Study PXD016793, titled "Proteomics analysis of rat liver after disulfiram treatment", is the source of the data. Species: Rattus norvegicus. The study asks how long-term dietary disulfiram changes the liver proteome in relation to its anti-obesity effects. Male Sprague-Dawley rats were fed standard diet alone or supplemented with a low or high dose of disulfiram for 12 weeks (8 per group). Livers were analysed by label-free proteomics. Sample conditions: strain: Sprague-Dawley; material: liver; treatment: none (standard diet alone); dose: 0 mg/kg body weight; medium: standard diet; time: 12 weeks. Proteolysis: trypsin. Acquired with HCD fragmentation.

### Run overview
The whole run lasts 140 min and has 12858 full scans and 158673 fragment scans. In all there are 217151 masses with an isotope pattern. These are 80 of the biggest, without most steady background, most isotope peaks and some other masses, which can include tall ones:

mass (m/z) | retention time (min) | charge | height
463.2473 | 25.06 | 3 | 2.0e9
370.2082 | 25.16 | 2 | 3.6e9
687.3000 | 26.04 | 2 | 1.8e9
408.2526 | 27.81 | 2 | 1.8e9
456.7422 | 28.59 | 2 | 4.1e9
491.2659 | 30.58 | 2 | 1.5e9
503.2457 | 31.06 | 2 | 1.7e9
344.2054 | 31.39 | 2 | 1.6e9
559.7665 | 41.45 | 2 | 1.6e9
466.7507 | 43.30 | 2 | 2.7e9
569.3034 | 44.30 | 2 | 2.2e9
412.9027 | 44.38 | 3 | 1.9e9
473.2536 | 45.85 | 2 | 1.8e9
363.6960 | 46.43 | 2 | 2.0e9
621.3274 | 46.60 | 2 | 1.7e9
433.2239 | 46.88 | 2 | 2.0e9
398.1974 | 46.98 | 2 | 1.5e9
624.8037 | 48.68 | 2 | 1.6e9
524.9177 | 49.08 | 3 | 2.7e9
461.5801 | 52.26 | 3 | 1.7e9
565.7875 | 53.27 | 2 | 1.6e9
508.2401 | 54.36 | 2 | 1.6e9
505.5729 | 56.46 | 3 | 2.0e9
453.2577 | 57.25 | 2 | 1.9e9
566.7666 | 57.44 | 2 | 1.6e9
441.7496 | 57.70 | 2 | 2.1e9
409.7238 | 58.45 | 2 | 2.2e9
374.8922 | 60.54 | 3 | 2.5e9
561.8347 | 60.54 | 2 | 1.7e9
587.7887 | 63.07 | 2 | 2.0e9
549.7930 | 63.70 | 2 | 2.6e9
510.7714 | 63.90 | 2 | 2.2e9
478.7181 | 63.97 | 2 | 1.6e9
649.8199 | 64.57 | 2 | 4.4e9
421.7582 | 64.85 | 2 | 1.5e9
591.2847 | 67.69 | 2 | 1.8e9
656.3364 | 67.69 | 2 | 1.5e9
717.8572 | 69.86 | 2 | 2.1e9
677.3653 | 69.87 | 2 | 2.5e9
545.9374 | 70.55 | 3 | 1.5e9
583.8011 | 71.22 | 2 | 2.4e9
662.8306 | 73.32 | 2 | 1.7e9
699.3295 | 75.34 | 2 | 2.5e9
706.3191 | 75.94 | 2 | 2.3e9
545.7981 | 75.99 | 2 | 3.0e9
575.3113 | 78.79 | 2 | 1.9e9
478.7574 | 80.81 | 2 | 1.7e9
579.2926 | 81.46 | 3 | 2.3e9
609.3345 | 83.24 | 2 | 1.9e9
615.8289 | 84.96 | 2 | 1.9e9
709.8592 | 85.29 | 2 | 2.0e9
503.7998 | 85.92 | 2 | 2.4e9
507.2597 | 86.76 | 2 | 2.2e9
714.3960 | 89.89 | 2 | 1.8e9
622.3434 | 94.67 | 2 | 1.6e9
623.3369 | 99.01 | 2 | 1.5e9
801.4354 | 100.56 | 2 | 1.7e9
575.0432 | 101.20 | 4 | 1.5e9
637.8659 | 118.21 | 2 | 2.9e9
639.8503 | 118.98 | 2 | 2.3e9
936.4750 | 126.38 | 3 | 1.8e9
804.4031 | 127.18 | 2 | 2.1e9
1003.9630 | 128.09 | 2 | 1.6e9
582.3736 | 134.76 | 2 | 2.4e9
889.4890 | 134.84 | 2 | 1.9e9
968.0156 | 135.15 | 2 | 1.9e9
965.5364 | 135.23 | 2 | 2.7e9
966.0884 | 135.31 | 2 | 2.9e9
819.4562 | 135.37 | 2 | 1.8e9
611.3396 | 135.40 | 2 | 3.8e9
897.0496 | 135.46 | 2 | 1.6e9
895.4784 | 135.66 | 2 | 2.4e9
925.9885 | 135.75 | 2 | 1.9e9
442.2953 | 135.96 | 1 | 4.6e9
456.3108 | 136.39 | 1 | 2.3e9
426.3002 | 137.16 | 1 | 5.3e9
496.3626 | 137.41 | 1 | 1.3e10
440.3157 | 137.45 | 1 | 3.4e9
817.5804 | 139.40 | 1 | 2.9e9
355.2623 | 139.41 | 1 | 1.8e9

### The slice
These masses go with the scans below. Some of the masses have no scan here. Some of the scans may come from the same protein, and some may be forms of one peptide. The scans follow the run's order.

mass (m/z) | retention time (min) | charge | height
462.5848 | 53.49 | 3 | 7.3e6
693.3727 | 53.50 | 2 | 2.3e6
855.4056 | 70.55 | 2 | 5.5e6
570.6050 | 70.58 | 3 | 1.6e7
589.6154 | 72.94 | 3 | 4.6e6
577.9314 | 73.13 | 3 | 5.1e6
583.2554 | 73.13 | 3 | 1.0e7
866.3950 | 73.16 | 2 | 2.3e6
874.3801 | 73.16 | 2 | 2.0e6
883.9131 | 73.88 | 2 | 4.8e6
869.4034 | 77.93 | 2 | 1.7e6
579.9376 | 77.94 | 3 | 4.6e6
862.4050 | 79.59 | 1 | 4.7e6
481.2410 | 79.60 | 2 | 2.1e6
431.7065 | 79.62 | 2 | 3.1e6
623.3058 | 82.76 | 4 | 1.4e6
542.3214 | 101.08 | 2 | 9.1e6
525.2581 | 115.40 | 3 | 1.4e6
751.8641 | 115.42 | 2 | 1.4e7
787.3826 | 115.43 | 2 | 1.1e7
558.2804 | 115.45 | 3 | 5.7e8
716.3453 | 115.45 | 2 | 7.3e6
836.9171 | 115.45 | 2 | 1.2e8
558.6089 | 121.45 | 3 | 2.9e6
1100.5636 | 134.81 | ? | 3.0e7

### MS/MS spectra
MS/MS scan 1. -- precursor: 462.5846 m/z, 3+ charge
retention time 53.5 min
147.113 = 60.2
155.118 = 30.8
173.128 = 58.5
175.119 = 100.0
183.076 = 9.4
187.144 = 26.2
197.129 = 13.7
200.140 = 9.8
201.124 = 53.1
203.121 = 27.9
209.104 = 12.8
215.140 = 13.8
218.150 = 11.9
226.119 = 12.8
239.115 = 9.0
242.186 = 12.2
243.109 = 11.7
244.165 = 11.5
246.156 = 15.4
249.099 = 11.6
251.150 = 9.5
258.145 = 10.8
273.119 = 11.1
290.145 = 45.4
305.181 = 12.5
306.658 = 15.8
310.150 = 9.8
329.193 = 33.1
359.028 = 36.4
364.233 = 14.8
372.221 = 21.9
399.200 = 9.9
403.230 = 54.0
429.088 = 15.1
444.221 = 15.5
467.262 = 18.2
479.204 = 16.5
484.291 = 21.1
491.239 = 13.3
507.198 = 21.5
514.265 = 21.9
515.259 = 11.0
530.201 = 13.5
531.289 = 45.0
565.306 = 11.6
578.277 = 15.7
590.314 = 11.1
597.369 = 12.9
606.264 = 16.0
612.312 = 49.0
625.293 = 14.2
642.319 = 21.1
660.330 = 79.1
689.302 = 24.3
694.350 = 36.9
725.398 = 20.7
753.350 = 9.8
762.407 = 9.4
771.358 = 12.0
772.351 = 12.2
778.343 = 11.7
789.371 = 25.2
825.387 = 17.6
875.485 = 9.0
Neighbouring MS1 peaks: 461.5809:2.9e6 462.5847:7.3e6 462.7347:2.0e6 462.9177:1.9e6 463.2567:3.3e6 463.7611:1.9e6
Fragment assignments: 175.119 y1, 290.145 y2, 403.230 y3, 531.289 y4, 660.330 y5, 789.371 y6, 242.186 b2, 484.291 b4, 597.369 b5, 273.119 y2-NH3, 514.265 y4-NH3, 642.319 y5-H2O, 771.358 y6-H2O, 772.351 y6-NH3, 467.262 b4-NH3
First choice: LKQNLEEQLDR (near certain, 99%)
From: Protein LZIC (Lzic, Q5PQN7)

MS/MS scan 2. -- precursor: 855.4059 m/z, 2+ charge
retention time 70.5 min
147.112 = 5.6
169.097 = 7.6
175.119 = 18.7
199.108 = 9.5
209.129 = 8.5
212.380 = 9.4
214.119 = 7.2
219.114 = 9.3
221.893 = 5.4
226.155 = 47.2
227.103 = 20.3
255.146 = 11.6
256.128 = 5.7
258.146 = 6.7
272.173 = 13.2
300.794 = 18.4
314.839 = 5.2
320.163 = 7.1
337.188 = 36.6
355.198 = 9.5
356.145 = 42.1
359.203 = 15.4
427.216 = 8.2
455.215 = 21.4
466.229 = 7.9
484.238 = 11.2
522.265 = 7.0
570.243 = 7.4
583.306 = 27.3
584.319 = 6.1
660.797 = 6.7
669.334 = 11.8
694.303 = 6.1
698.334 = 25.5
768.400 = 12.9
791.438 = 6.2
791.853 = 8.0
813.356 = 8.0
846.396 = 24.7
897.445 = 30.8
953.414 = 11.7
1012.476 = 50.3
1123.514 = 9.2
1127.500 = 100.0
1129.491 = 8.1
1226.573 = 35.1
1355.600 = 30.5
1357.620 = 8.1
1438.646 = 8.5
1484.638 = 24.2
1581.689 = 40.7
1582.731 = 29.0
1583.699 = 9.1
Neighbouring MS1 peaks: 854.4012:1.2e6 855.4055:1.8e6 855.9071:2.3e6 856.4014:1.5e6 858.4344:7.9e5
Fragment assignments: 175.119 y1, 272.173 y2, 359.203 y3, 522.265 y4, 669.334 y5, 768.400 y6, 897.445 y7, 1012.476 y8, 1127.500 y9, 1226.573 y10, 1355.600 y11, 1484.638 y12, 1581.689 y13, 226.155 b2, 355.198 b3, 484.238 b4, 583.306 b5, 698.334 b6, 813.356 b7, 1438.646 b12, 255.146 y2-NH3, 209.129 b2-NH3, 337.188 b3-H2O, 466.229 b4-H2O, 846.396 parent-H2O++, 199.108 PE-CO internal, 227.103 PE internal, 356.145 PEE internal, 455.215 PEEV internal, 570.243 PEEVD internal
First choice: KPEEVDDEVFYSPR (near certain, 99%)
From: Ornithine transcarbamylase, mitochondrial (Otc, P00481)

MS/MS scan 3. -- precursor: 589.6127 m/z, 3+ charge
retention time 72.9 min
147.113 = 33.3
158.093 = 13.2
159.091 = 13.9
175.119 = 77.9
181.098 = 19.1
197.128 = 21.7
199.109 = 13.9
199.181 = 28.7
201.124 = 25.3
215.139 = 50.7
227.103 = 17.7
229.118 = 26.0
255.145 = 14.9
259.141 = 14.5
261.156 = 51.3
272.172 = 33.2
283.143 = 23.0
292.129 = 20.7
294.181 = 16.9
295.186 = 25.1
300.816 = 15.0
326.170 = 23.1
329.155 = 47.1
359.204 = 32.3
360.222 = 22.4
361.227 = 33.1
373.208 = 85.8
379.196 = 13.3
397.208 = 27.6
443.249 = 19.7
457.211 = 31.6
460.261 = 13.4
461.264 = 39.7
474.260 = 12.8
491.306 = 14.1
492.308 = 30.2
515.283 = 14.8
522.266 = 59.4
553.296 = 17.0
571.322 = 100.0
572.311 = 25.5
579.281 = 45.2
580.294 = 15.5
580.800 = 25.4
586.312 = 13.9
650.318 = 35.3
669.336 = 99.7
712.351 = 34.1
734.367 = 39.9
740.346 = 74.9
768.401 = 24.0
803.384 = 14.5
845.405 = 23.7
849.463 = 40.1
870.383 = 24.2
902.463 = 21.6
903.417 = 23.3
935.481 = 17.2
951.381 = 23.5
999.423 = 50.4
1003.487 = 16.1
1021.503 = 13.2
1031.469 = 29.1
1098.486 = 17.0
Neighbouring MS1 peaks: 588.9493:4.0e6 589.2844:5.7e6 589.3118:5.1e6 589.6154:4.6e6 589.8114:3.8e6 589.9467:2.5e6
Fragment assignments: 175.119 y1, 272.172 y2, 359.204 y3, 522.266 y4, 669.336 y5, 768.401 y6, 870.383 b7, 999.423 b8, 1098.486 b9, 158.093 y1-NH3, 255.145 y2-NH3, 326.170 y5-H2O++
First choice: K[Carbamidomethyl]PEEVDDEVFYSPR (toss-up, 45%); or [Carbamidomethyl]-KPEEVDDEVFYSPR (long shot, 5%); or KPEE[Carbamidomethyl]VDDEVFYSPR (long shot, 5%); or KPE[Carbamidomethyl]EVDDEVFYSPR (long shot, 5%)
These differ only in where the modification sits.
From: Ornithine transcarbamylase, mitochondrial (Otc, P00481), if the peptide is right

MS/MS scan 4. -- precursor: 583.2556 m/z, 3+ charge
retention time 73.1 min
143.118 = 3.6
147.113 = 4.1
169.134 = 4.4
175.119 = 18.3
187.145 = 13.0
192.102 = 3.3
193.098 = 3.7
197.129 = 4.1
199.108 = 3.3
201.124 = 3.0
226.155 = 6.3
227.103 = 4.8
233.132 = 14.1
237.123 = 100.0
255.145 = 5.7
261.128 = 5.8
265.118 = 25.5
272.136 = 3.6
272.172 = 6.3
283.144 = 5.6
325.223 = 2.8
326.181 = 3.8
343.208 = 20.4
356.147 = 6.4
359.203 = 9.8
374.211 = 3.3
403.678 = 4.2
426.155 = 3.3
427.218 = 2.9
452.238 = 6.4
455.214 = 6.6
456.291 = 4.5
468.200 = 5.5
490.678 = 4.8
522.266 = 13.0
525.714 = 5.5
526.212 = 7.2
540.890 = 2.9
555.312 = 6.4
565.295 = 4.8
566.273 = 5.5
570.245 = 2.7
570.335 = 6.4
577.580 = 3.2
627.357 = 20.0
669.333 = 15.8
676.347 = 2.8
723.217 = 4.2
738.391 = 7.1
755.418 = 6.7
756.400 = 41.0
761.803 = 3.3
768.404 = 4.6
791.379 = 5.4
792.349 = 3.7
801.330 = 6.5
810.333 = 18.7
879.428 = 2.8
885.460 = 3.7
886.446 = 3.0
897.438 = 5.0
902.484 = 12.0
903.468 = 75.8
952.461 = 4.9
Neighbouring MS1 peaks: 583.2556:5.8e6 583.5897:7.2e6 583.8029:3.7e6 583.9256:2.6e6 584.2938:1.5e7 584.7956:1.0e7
Compared with scan 2, this peptide measures about 37.95 Da heavier. The peaks in common include scan 2's b2, y1, y2, y3, y4, y5, y6 and y7.
Fragment assignments: 175.119 y1, 272.172 y2, 359.203 y3, 522.266 y4, 669.333 y5, 768.404 y6, 897.438 y7, 525.714 y8++, 761.803 y12++, 810.333 y13++, 226.155 b2, 426.155 b7++, 490.678 b8++, 255.145 y2-NH3, 879.428 y7-H2O, 801.330 y13-H2O++, 565.295 b5-H2O, 566.273 b5-NH3, 577.580 parent-NH3+++, 356.147 PEE internal, 455.214 PEEV internal, 723.217 PEEVDD[Cation:Ca] internal, 526.212 y8++ 13C
First choice: KPEEVDDEVFYSPR with a calcium ion in place of two protons (+37.947 Da) (unlocalised) (very likely, 90%)
From: Ornithine transcarbamylase, mitochondrial (Otc, P00481)

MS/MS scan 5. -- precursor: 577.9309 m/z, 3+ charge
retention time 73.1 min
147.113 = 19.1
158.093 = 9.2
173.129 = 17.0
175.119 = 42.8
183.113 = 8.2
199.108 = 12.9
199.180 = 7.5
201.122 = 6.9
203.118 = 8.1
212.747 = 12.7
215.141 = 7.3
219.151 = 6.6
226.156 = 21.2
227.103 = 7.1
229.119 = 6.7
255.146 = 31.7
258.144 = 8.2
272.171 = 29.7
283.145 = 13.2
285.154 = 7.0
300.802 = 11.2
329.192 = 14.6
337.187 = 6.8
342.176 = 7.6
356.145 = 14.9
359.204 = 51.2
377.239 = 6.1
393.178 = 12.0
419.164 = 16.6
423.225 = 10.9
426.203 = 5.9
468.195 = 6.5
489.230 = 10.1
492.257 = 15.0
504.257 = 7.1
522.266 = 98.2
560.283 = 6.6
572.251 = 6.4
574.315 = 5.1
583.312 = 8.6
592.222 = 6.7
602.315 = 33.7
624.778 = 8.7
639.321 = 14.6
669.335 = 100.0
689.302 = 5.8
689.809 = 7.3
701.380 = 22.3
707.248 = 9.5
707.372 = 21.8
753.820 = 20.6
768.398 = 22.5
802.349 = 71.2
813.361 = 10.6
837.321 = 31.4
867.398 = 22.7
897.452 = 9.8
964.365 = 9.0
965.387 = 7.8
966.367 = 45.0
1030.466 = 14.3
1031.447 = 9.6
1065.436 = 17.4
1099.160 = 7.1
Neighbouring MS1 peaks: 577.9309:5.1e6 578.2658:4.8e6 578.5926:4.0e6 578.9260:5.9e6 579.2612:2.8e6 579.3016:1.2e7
Compared with scan 2, the neutral mass is about 21.97 Da heavier. The peaks in common include that scan's b5, y1, y2, y3, y4, y5, y6 and y7.
Fragment assignments: 175.119 y1, 272.171 y2, 359.204 y3, 522.266 y4, 669.335 y5, 768.398 y6, 897.452 y7, 624.778 y10++, 689.302 y11++, 753.820 y12++, 802.349 y13++, 226.156 b2, 583.312 b5, 158.093 y1-NH3, 255.146 y2-NH3, 342.176 y3-NH3, 504.257 y4-H2O, 337.187 b3-H2O, 572.251 parent-NH3+++, 199.108 PE-CO internal, 201.122 EV-CO internal, 227.103 PE internal, 229.119 EV internal, 356.145 PEE internal, 592.222 PEEVD[Cation:Na] internal, 707.248 PEEVD[Cation:Na]D internal, 689.809 y11++ 13C
First choice: KPEEVDDEVFYSPR with a sodium ion in place of a proton (+21.982 Da); the site is not settled (very likely, 90%)
From: Ornithine transcarbamylase, mitochondrial (Otc, P00481)

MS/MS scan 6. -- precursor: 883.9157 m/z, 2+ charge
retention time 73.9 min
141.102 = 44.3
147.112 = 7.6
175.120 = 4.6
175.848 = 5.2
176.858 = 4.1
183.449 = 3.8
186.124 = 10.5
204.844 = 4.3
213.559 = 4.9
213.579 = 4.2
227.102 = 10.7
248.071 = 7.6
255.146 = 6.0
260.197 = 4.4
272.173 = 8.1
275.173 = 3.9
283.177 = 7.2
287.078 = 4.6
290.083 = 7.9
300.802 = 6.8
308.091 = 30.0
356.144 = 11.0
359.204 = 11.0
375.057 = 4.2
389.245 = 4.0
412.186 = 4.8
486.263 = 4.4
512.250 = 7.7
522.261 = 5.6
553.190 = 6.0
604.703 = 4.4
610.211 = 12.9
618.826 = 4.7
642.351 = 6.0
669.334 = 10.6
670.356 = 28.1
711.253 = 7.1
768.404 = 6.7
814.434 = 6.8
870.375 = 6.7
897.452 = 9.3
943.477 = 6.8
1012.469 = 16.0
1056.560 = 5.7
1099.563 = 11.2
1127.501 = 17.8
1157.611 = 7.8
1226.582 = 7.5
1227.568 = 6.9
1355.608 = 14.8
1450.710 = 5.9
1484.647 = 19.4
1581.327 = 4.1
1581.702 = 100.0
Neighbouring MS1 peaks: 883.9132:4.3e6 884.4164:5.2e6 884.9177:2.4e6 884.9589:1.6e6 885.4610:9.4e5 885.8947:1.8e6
Fragment assignments: 175.120 y1, 272.173 y2, 359.204 y3, 522.261 y4, 669.334 y5, 768.404 y6, 897.452 y7, 1012.469 y8, 1127.501 y9, 1226.582 y10, 1355.608 y11, 1484.647 y12, 1581.702 y13, 186.124 b1, 283.177 b2, 870.375 b7, 255.146 y2-NH3, 1227.568 b10-H2O, 227.102 PE internal, 356.144 PEE internal
First choice: [Carbamidomethyl]-KPEEVDDEVFYSPR (toss-up, 45%); or K[Carbamidomethyl]PEEVDDEVFYSPR (toss-up, 45%)
These differ only in where the modification sits.
From: Ornithine transcarbamylase, mitochondrial (Otc, P00481)

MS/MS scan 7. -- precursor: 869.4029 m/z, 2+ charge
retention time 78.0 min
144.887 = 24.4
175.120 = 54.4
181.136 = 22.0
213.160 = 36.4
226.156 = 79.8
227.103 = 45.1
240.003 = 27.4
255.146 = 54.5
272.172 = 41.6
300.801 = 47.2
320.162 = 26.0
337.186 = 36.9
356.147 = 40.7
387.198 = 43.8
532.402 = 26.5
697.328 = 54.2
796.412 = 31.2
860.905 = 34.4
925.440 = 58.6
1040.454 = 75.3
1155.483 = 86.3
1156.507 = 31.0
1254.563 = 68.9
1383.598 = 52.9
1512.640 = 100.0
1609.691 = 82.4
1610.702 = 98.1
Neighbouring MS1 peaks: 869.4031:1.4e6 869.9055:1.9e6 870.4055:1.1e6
Compared with scan 2, this peptide measures about 27.99 Da heavier. Shared peaks include that scan's b2, y1 and y2. Shifted by that mass: scan 2's y3 to 387.198, y5 to 697.328, y6 to 796.412, y7 to 925.440, y8 to 1040.454.
Fragment assignments: 175.120 y1, 272.172 y2, 387.198 y3, 697.328 y5, 796.412 y6, 925.440 y7, 1040.454 y8, 1155.483 y9, 1254.563 y10, 1383.598 y11, 1512.640 y12, 1609.691 y13, 226.156 b2, 255.146 y2-NH3, 337.186 b3-H2O, 860.905 parent-NH3++, 227.103 PE internal, 356.147 PEE internal, 1610.702 y13 13C
First choice: KPEEVDDEVFYS[Formyl]PR (very likely, 90%)
From: Ornithine transcarbamylase, mitochondrial (Otc, P00481)

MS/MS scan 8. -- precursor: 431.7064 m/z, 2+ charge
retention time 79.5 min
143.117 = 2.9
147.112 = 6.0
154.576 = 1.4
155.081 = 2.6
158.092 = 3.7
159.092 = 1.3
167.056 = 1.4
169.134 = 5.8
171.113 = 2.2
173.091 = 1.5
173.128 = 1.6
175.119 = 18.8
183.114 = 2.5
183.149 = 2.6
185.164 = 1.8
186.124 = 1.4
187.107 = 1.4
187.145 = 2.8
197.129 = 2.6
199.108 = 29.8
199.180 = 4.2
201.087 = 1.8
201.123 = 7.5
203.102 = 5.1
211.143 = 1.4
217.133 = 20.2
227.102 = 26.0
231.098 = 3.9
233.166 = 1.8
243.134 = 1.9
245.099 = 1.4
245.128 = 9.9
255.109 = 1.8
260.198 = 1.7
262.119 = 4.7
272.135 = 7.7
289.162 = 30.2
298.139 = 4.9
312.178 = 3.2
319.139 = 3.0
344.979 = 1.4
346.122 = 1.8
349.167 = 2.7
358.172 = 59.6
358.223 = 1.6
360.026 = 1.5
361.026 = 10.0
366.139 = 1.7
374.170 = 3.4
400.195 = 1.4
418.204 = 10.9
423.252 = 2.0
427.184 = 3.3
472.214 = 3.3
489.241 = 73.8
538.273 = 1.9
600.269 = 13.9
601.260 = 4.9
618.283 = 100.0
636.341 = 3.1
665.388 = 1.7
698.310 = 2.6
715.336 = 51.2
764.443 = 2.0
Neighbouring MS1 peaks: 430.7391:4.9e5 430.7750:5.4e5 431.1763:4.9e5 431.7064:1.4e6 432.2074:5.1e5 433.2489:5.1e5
Fragment assignments: 175.119 y1, 289.162 y2, 418.204 y3, 489.241 y4, 618.283 y5, 715.336 y6, 358.172 y6++, 245.128 b2, 374.170 b3, 158.092 y1-NH3, 272.135 y2-NH3, 400.195 y3-H2O, 472.214 y4-NH3, 600.269 y5-H2O, 601.260 y5-NH3, 698.310 y6-NH3, 349.167 y6-H2O++, 217.133 a2, 173.091 EA-CO internal, 199.108 PE-CO internal, 201.087 EA internal, 227.102 PE internal, 298.139 PEA internal, 427.184 PEAE internal
First choice: FPEAENR (near certain, 99%)
From: Ornithine transcarbamylase, mitochondrial (Otc, P00481)

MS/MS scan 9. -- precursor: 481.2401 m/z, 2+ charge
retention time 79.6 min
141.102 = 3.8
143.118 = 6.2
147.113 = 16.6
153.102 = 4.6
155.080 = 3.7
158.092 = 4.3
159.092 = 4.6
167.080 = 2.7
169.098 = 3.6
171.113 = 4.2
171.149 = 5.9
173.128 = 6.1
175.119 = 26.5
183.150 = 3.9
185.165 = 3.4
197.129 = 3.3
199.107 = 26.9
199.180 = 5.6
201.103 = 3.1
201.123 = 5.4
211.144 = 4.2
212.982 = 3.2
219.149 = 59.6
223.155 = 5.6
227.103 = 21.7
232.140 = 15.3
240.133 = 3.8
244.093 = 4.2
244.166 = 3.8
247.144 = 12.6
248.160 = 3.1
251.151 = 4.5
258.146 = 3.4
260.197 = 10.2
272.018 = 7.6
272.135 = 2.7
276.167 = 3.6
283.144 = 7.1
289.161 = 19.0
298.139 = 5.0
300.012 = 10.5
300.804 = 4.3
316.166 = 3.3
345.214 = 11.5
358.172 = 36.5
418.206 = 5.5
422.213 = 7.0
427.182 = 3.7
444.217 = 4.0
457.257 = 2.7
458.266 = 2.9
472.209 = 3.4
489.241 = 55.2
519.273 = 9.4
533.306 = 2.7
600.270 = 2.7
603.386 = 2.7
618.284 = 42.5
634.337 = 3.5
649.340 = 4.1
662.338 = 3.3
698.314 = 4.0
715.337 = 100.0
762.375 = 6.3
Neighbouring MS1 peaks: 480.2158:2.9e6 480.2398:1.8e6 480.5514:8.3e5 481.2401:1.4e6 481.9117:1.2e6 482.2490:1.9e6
Relative to scan 8, this peptide measures about 99.07 Da heavier. The two peak together, so the shorter may have broken off the longer in the ion source. Shared peaks include that scan's y1, y2, y3, y4, y5, y6 and y6++.
Fragment assignments: 175.119 y1, 289.161 y2, 418.206 y3, 489.241 y4, 618.284 y5, 715.337 y6, 358.172 y6++, 247.144 b2, 158.092 y1-NH3, 272.135 y2-NH3, 600.270 y5-H2O, 698.314 y6-NH3, 219.149 a2, 199.107 PE-CO internal, 227.103 PE internal, 244.093 EN internal, 298.139 PEA internal, 427.182 PEAE internal
First choice: VFPEAENR (near certain, 99%)
From: Ornithine transcarbamylase, mitochondrial (Otc, P00481)

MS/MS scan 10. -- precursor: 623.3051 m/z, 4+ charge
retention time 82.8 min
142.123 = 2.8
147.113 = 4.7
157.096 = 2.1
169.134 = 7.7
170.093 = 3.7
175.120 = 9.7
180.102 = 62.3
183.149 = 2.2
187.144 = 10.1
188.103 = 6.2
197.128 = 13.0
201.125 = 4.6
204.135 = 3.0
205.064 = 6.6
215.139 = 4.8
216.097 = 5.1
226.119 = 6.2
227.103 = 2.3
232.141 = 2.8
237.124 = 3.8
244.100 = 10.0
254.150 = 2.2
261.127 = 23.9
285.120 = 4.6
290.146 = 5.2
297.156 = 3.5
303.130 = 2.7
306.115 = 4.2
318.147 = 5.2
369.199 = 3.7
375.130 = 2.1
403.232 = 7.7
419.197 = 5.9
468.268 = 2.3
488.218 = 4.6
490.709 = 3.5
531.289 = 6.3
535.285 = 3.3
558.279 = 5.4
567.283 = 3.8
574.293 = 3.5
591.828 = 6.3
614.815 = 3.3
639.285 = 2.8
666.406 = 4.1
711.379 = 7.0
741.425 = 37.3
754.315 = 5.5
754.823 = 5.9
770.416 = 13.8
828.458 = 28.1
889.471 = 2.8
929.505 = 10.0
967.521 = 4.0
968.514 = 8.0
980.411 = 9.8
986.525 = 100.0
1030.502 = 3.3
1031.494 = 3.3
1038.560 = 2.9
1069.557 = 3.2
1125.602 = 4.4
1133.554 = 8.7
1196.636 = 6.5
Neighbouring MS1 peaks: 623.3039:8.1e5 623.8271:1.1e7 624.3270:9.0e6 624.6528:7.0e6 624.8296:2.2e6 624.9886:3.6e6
Fragment assignments: 175.120 y1, 232.141 y2, 574.293 y6, 770.416 y8, 754.823 b13++, 170.093 b3-H2O++
First choice: AREDHQGENLDENLVPVAAAEGR (toss-up, 60%)
From: E3 ubiquitin-protein ligase AMFR (Amfr, A0A0G2K437), if the peptide is right

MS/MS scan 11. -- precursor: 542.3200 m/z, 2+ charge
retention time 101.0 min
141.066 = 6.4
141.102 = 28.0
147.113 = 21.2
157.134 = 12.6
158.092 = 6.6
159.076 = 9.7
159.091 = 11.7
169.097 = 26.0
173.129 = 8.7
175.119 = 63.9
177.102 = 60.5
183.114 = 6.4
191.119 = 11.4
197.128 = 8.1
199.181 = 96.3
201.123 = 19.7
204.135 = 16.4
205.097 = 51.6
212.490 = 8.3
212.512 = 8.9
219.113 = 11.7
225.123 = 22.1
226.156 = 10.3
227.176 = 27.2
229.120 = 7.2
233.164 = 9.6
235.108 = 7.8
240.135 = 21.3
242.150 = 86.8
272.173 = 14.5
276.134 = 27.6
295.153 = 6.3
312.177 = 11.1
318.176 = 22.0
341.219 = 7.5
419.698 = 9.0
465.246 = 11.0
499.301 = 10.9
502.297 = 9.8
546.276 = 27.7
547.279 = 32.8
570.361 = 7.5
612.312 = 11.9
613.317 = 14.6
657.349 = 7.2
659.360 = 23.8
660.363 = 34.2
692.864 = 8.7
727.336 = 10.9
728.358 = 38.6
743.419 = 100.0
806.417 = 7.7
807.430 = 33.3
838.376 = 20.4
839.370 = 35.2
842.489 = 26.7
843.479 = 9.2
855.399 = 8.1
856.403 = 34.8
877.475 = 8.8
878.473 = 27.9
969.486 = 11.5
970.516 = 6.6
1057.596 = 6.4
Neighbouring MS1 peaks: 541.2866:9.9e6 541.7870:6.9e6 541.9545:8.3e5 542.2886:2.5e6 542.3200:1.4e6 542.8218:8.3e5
Fragment assignments: 175.119 y1, 499.301 y4, 743.419 y6, 842.489 y7, 242.150 b2, 341.219 b3, 158.092 y1-NH3, 225.123 b2-NH3
First choice: IQVPFPVQR (very likely, 95%)
From: E3 ubiquitin-protein ligase AMFR (Amfr, A0A0G2K437)

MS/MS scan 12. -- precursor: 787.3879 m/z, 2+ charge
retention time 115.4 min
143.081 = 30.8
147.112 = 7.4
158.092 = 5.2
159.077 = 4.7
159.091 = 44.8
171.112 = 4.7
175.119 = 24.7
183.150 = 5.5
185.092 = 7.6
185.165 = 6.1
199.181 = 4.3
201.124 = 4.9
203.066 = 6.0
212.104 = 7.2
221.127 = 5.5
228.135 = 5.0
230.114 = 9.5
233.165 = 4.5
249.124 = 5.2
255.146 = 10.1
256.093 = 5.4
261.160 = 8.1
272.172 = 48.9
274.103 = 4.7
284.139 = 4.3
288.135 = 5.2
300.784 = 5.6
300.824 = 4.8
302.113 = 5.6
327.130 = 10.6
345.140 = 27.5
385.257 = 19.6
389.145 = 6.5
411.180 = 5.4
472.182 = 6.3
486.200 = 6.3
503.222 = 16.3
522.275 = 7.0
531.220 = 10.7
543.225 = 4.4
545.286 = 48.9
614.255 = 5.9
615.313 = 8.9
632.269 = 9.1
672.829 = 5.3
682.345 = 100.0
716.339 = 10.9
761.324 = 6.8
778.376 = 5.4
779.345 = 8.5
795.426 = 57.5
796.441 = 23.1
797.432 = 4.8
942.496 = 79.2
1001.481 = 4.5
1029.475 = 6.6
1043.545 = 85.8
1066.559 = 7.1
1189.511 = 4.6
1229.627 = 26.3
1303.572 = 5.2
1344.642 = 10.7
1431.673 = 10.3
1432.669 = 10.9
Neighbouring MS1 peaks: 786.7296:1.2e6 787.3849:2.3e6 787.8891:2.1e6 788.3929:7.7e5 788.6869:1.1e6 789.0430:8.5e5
Fragment assignments: 175.119 y1, 272.172 y2, 385.257 y3, 545.286 y4, 682.345 y5, 795.426 y6, 942.496 y7, 1043.545 y8, 522.275 y8++, 1229.627 y9, 615.313 y9++, 1344.642 y10, 672.829 y10++, 1431.673 y11, 716.339 y11++, 143.081 b2, 230.114 b3, 345.140 b4, 531.220 b5, 632.269 b6, 779.345 b7, 1029.475 b9, 1189.511 b10, 158.092 y1-NH3, 255.146 y2-NH3, 212.104 b3-H2O, 327.130 b4-H2O, 614.255 b6-H2O, 761.324 b7-H2O, 503.222 a5, 1001.481 a9, 778.376 parent-H2O++, 159.077 AS internal, 203.066 SD internal, 221.127 TF-CO internal, 233.165 FL-CO internal, 249.124 TF internal, 256.093 ASD-H2O internal, 261.160 FL internal, 274.103 ASD internal, 288.135 WT internal, 302.113 DW internal, 389.145 SDW internal, 411.180 LHC[Carbamidomethyl] internal, 159.091 imm. W, 1432.669 y11 13C
First choice: AASDWTFLHC[Carbamidomethyl]LPR (very likely, 90%)
From: Ornithine transcarbamylase, mitochondrial (Otc, P00481)

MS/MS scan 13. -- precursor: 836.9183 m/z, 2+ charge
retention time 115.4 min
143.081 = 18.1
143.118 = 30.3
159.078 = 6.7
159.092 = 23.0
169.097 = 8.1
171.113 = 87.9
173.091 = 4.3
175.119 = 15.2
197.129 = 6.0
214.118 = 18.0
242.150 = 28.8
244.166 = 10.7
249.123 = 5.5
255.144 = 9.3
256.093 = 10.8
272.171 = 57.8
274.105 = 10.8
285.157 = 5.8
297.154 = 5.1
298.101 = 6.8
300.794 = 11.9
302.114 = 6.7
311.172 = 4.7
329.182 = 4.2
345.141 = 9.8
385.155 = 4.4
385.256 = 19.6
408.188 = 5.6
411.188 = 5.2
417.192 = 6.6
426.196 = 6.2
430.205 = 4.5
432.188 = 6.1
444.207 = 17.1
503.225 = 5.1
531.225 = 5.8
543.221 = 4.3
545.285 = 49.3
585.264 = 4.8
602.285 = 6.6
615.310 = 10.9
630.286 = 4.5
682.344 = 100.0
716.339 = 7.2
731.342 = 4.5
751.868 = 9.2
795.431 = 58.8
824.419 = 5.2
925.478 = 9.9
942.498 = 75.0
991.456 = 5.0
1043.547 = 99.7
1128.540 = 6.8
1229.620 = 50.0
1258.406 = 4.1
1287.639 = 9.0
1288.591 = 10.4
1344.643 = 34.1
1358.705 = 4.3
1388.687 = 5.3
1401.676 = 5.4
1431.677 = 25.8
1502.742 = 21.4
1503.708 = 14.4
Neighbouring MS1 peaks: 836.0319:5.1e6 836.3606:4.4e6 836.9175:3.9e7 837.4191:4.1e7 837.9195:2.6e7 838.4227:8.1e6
Relative to scan 12, the neutral mass is about 99.06 Da heavier. The two peak together, so the shorter may have broken off the longer in the ion source. Shared peaks include scan 12's y6, y7, y8, y9, y9++, y10, y11 and y11++. Shifted by that mass: scan 12's b2 to 242.150 (b3 here), b3 to 329.182 (b4 here), b4 to 444.207 (b5 here), b5 to 630.286 (b6 here), b6 to 731.342 (b7 here).
Fragment assignments: 175.119 y1, 272.171 y2, 385.256 y3, 545.285 y4, 682.344 y5, 795.431 y6, 942.498 y7, 1043.547 y8, 1229.620 y9, 615.310 y9++, 1344.643 y10, 1431.677 y11, 716.339 y11++, 1502.742 y12, 751.868 y12++, 171.113 b2, 242.150 b3, 329.182 b4, 444.207 b5, 630.286 b6, 731.342 b7, 1128.540 b10, 1288.591 b11, 1401.676 b12, 255.144 y2-NH3, 925.478 y7-NH3, 311.172 b4-H2O, 426.196 b5-H2O, 143.118 a2, 143.081 AA internal, 159.078 AS internal, 249.123 TF internal, 256.093 ASD-H2O internal, 274.105 ASD internal, 302.114 DW internal, 345.141 AASD internal, 159.092 imm. W
First choice: VAASDWTFLHC[Carbamidomethyl]LPR (near certain, 99%)
From: Ornithine transcarbamylase, mitochondrial (Otc, P00481)

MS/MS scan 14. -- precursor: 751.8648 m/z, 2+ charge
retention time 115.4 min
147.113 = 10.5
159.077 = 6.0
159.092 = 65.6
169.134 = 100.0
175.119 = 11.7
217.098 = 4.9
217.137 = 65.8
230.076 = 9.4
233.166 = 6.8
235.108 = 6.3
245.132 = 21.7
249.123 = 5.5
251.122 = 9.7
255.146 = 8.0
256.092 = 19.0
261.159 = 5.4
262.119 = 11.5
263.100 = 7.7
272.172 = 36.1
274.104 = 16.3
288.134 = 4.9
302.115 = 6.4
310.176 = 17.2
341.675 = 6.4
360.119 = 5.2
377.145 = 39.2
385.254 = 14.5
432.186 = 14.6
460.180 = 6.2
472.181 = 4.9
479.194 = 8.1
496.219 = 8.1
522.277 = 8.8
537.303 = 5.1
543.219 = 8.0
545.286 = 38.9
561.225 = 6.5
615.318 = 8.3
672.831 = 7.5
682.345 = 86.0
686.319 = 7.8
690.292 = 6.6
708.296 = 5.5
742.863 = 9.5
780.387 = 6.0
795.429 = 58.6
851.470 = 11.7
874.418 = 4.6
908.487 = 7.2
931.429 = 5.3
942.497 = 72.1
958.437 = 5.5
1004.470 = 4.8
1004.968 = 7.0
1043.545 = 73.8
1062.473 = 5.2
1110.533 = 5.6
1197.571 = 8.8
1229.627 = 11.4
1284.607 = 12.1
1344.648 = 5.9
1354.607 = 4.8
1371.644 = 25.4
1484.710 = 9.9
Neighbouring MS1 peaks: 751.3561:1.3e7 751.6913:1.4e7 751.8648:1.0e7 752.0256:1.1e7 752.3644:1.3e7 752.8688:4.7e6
Compared with scan 12, this peptide measures about 71.05 Da lighter. The two peak together, so the shorter may have broken off the longer in the ion source. The peaks in common include that scan's y6, y7, y8, y8++, y9, y9++, y10 and y10++. Shifted by that mass: scan 12's b5 to 460.180 (b4 here), b6 to 561.225 (b5 here), b7 to 708.296 (b6 here), b9 to 958.437 (b8 here).
Fragment assignments: 175.119 y1, 272.172 y2, 385.254 y3, 545.286 y4, 682.345 y5, 795.429 y6, 942.497 y7, 1043.545 y8, 522.277 y8++, 1229.627 y9, 615.318 y9++, 1344.648 y10, 672.831 y10++, 159.077 b2, 274.104 b3, 460.180 b4, 561.225 b5, 708.296 b6, 958.437 b8, 255.146 y2-NH3, 256.092 b3-H2O, 543.219 b5-H2O, 690.292 b6-H2O, 432.186 a4, 742.863 parent-H2O++, 233.166 FL-CO internal, 249.123 TF internal, 261.159 FL internal, 288.134 WT internal, 302.115 DW internal, 159.092 imm. W
First choice: ASDWTFLHC[Carbamidomethyl]LPR (near certain, 99%)
From: Ornithine transcarbamylase, mitochondrial (Otc, P00481)

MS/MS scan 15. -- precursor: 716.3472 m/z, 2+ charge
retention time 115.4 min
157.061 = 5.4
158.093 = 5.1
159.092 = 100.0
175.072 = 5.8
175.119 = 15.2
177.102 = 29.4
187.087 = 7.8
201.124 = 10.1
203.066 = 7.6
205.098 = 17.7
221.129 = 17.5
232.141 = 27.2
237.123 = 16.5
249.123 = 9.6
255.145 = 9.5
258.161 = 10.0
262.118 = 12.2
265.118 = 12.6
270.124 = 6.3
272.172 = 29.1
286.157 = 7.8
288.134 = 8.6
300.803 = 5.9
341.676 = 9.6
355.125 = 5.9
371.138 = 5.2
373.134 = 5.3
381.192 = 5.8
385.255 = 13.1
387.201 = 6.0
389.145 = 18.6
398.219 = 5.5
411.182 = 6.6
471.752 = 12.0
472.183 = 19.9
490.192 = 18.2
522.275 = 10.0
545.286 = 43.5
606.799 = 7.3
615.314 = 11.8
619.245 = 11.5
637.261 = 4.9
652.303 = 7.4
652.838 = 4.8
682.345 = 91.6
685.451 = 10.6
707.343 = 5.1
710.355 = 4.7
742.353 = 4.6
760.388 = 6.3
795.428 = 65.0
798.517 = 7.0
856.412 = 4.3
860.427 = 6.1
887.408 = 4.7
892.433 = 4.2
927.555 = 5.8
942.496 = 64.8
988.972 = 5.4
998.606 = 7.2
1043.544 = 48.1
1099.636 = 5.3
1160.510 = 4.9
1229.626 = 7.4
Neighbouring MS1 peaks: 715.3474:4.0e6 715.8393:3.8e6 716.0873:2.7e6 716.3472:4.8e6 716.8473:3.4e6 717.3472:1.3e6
Against scan 14, the neutral mass is about 71.04 Da lighter. The two peak together, so the shorter may have broken off the longer in the ion source. Shared peaks include scan 14's y4, y5, y6, y7, y8, y8++, y9 and y9++. Shifted by that mass: that scan's b3 to 203.066 (b2 here), b4 to 389.145 (b3 here), b5 to 490.192 (b4 here), b6 to 637.261 (b5 here), b8 to 887.408 (b7 here).
Fragment assignments: 175.119 y1, 272.172 y2, 385.255 y3, 545.286 y4, 682.345 y5, 341.676 y5++, 795.428 y6, 398.219 y6++, 942.496 y7, 471.752 y7++, 1043.544 y8, 522.275 y8++, 1229.626 y9, 615.314 y9++, 203.066 b2, 389.145 b3, 490.192 b4, 637.261 b5, 887.408 b7, 1160.510 b9, 158.093 y1-NH3, 255.145 y2-NH3, 606.799 y9-NH3++, 371.138 b3-H2O, 472.183 b4-H2O, 619.245 b5-H2O, 175.072 a2, 707.343 parent-H2O++, 221.129 TF-CO internal, 249.123 TF internal, 270.124 WT-H2O internal, 288.134 WT internal, 411.182 LHC[Carbamidomethyl] internal, 159.092 imm. W
First choice: SDWTFLHC[Carbamidomethyl]LPR (near certain, 99%)
From: Ornithine transcarbamylase, mitochondrial (Otc, P00481)

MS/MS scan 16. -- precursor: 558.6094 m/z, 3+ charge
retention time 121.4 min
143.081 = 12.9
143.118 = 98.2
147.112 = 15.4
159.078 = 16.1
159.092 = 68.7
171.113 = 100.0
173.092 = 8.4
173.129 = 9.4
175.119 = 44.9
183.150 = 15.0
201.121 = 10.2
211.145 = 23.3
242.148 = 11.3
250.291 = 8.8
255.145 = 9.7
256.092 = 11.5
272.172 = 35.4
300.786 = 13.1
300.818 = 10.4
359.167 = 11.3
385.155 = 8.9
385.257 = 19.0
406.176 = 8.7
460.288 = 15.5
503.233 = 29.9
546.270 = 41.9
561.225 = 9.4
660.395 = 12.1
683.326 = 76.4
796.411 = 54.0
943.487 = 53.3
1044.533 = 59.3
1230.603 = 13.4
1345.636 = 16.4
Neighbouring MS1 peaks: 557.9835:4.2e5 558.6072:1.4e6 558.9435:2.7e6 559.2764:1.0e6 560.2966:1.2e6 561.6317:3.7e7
Fragment assignments: nothing assigned
First choice: no reliable match

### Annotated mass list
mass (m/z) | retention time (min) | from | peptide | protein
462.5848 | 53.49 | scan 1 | LKQNLEEQLDR | Lzic
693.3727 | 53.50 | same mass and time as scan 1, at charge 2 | LKQNLEEQLDR | Lzic
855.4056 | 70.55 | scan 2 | KPEEVDDEVFYSPR | Otc
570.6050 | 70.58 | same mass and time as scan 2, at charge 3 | KPEEVDDEVFYSPR | Otc
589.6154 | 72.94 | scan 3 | K[Carbamidomethyl]PEEVDDEVFYSPR (only a guess) | Otc, if the peptide is right
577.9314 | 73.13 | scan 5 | KPEEVDDEVFYSPR with a sodium ion in place of a proton (+21.982 Da); the site is not settled | Otc
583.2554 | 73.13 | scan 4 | KPEEVDDEVFYSPR plus a calcium ion in place of two protons (+37.947 Da), site not determined | Otc
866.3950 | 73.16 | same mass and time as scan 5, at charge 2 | KPEEVDDEVFYSPR with a sodium ion in place of a proton (+21.982 Da); the site is not settled | Otc
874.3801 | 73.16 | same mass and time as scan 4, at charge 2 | KPEEVDDEVFYSPR, carrying a calcium ion in place of two protons (+37.947 Da) at an undetermined site | Otc
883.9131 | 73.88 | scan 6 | [Carbamidomethyl]-KPEEVDDEVFYSPR (site uncertain) | Otc
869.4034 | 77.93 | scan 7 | KPEEVDDEVFYS[Formyl]PR | Otc
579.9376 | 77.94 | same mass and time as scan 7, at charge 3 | KPEEVDDEVFYS[Formyl]PR | Otc
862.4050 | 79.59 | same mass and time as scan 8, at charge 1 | FPEAENR | Otc
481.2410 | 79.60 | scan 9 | VFPEAENR | Otc
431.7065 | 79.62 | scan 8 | FPEAENR | Otc
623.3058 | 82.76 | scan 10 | AREDHQGENLDENLVPVAAAEGR (uncertain) | Amfr, if the peptide is right
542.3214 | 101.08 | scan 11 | IQVPFPVQR | Amfr
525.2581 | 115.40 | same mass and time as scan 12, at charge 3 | AASDWTFLHC[Carbamidomethyl]LPR | Otc
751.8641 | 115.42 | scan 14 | ASDWTFLHC[Carbamidomethyl]LPR | Otc
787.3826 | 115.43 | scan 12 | AASDWTFLHC[Carbamidomethyl]LPR | Otc
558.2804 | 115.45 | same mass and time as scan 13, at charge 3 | VAASDWTFLHC[Carbamidomethyl]LPR | Otc
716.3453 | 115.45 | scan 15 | SDWTFLHC[Carbamidomethyl]LPR | Otc
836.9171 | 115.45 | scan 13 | VAASDWTFLHC[Carbamidomethyl]LPR | Otc
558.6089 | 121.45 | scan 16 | no label | -
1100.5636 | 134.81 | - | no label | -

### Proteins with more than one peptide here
- Scans 2, 4, 5, 6, 7, 8, 9, 12, 13, 14 and 15: 7 peptides of Ornithine transcarbamylase, mitochondrial (Otc, P00481). These scans cover residues 293-320 and 323-330 of its 354 residues. Scan 3 may belong here too.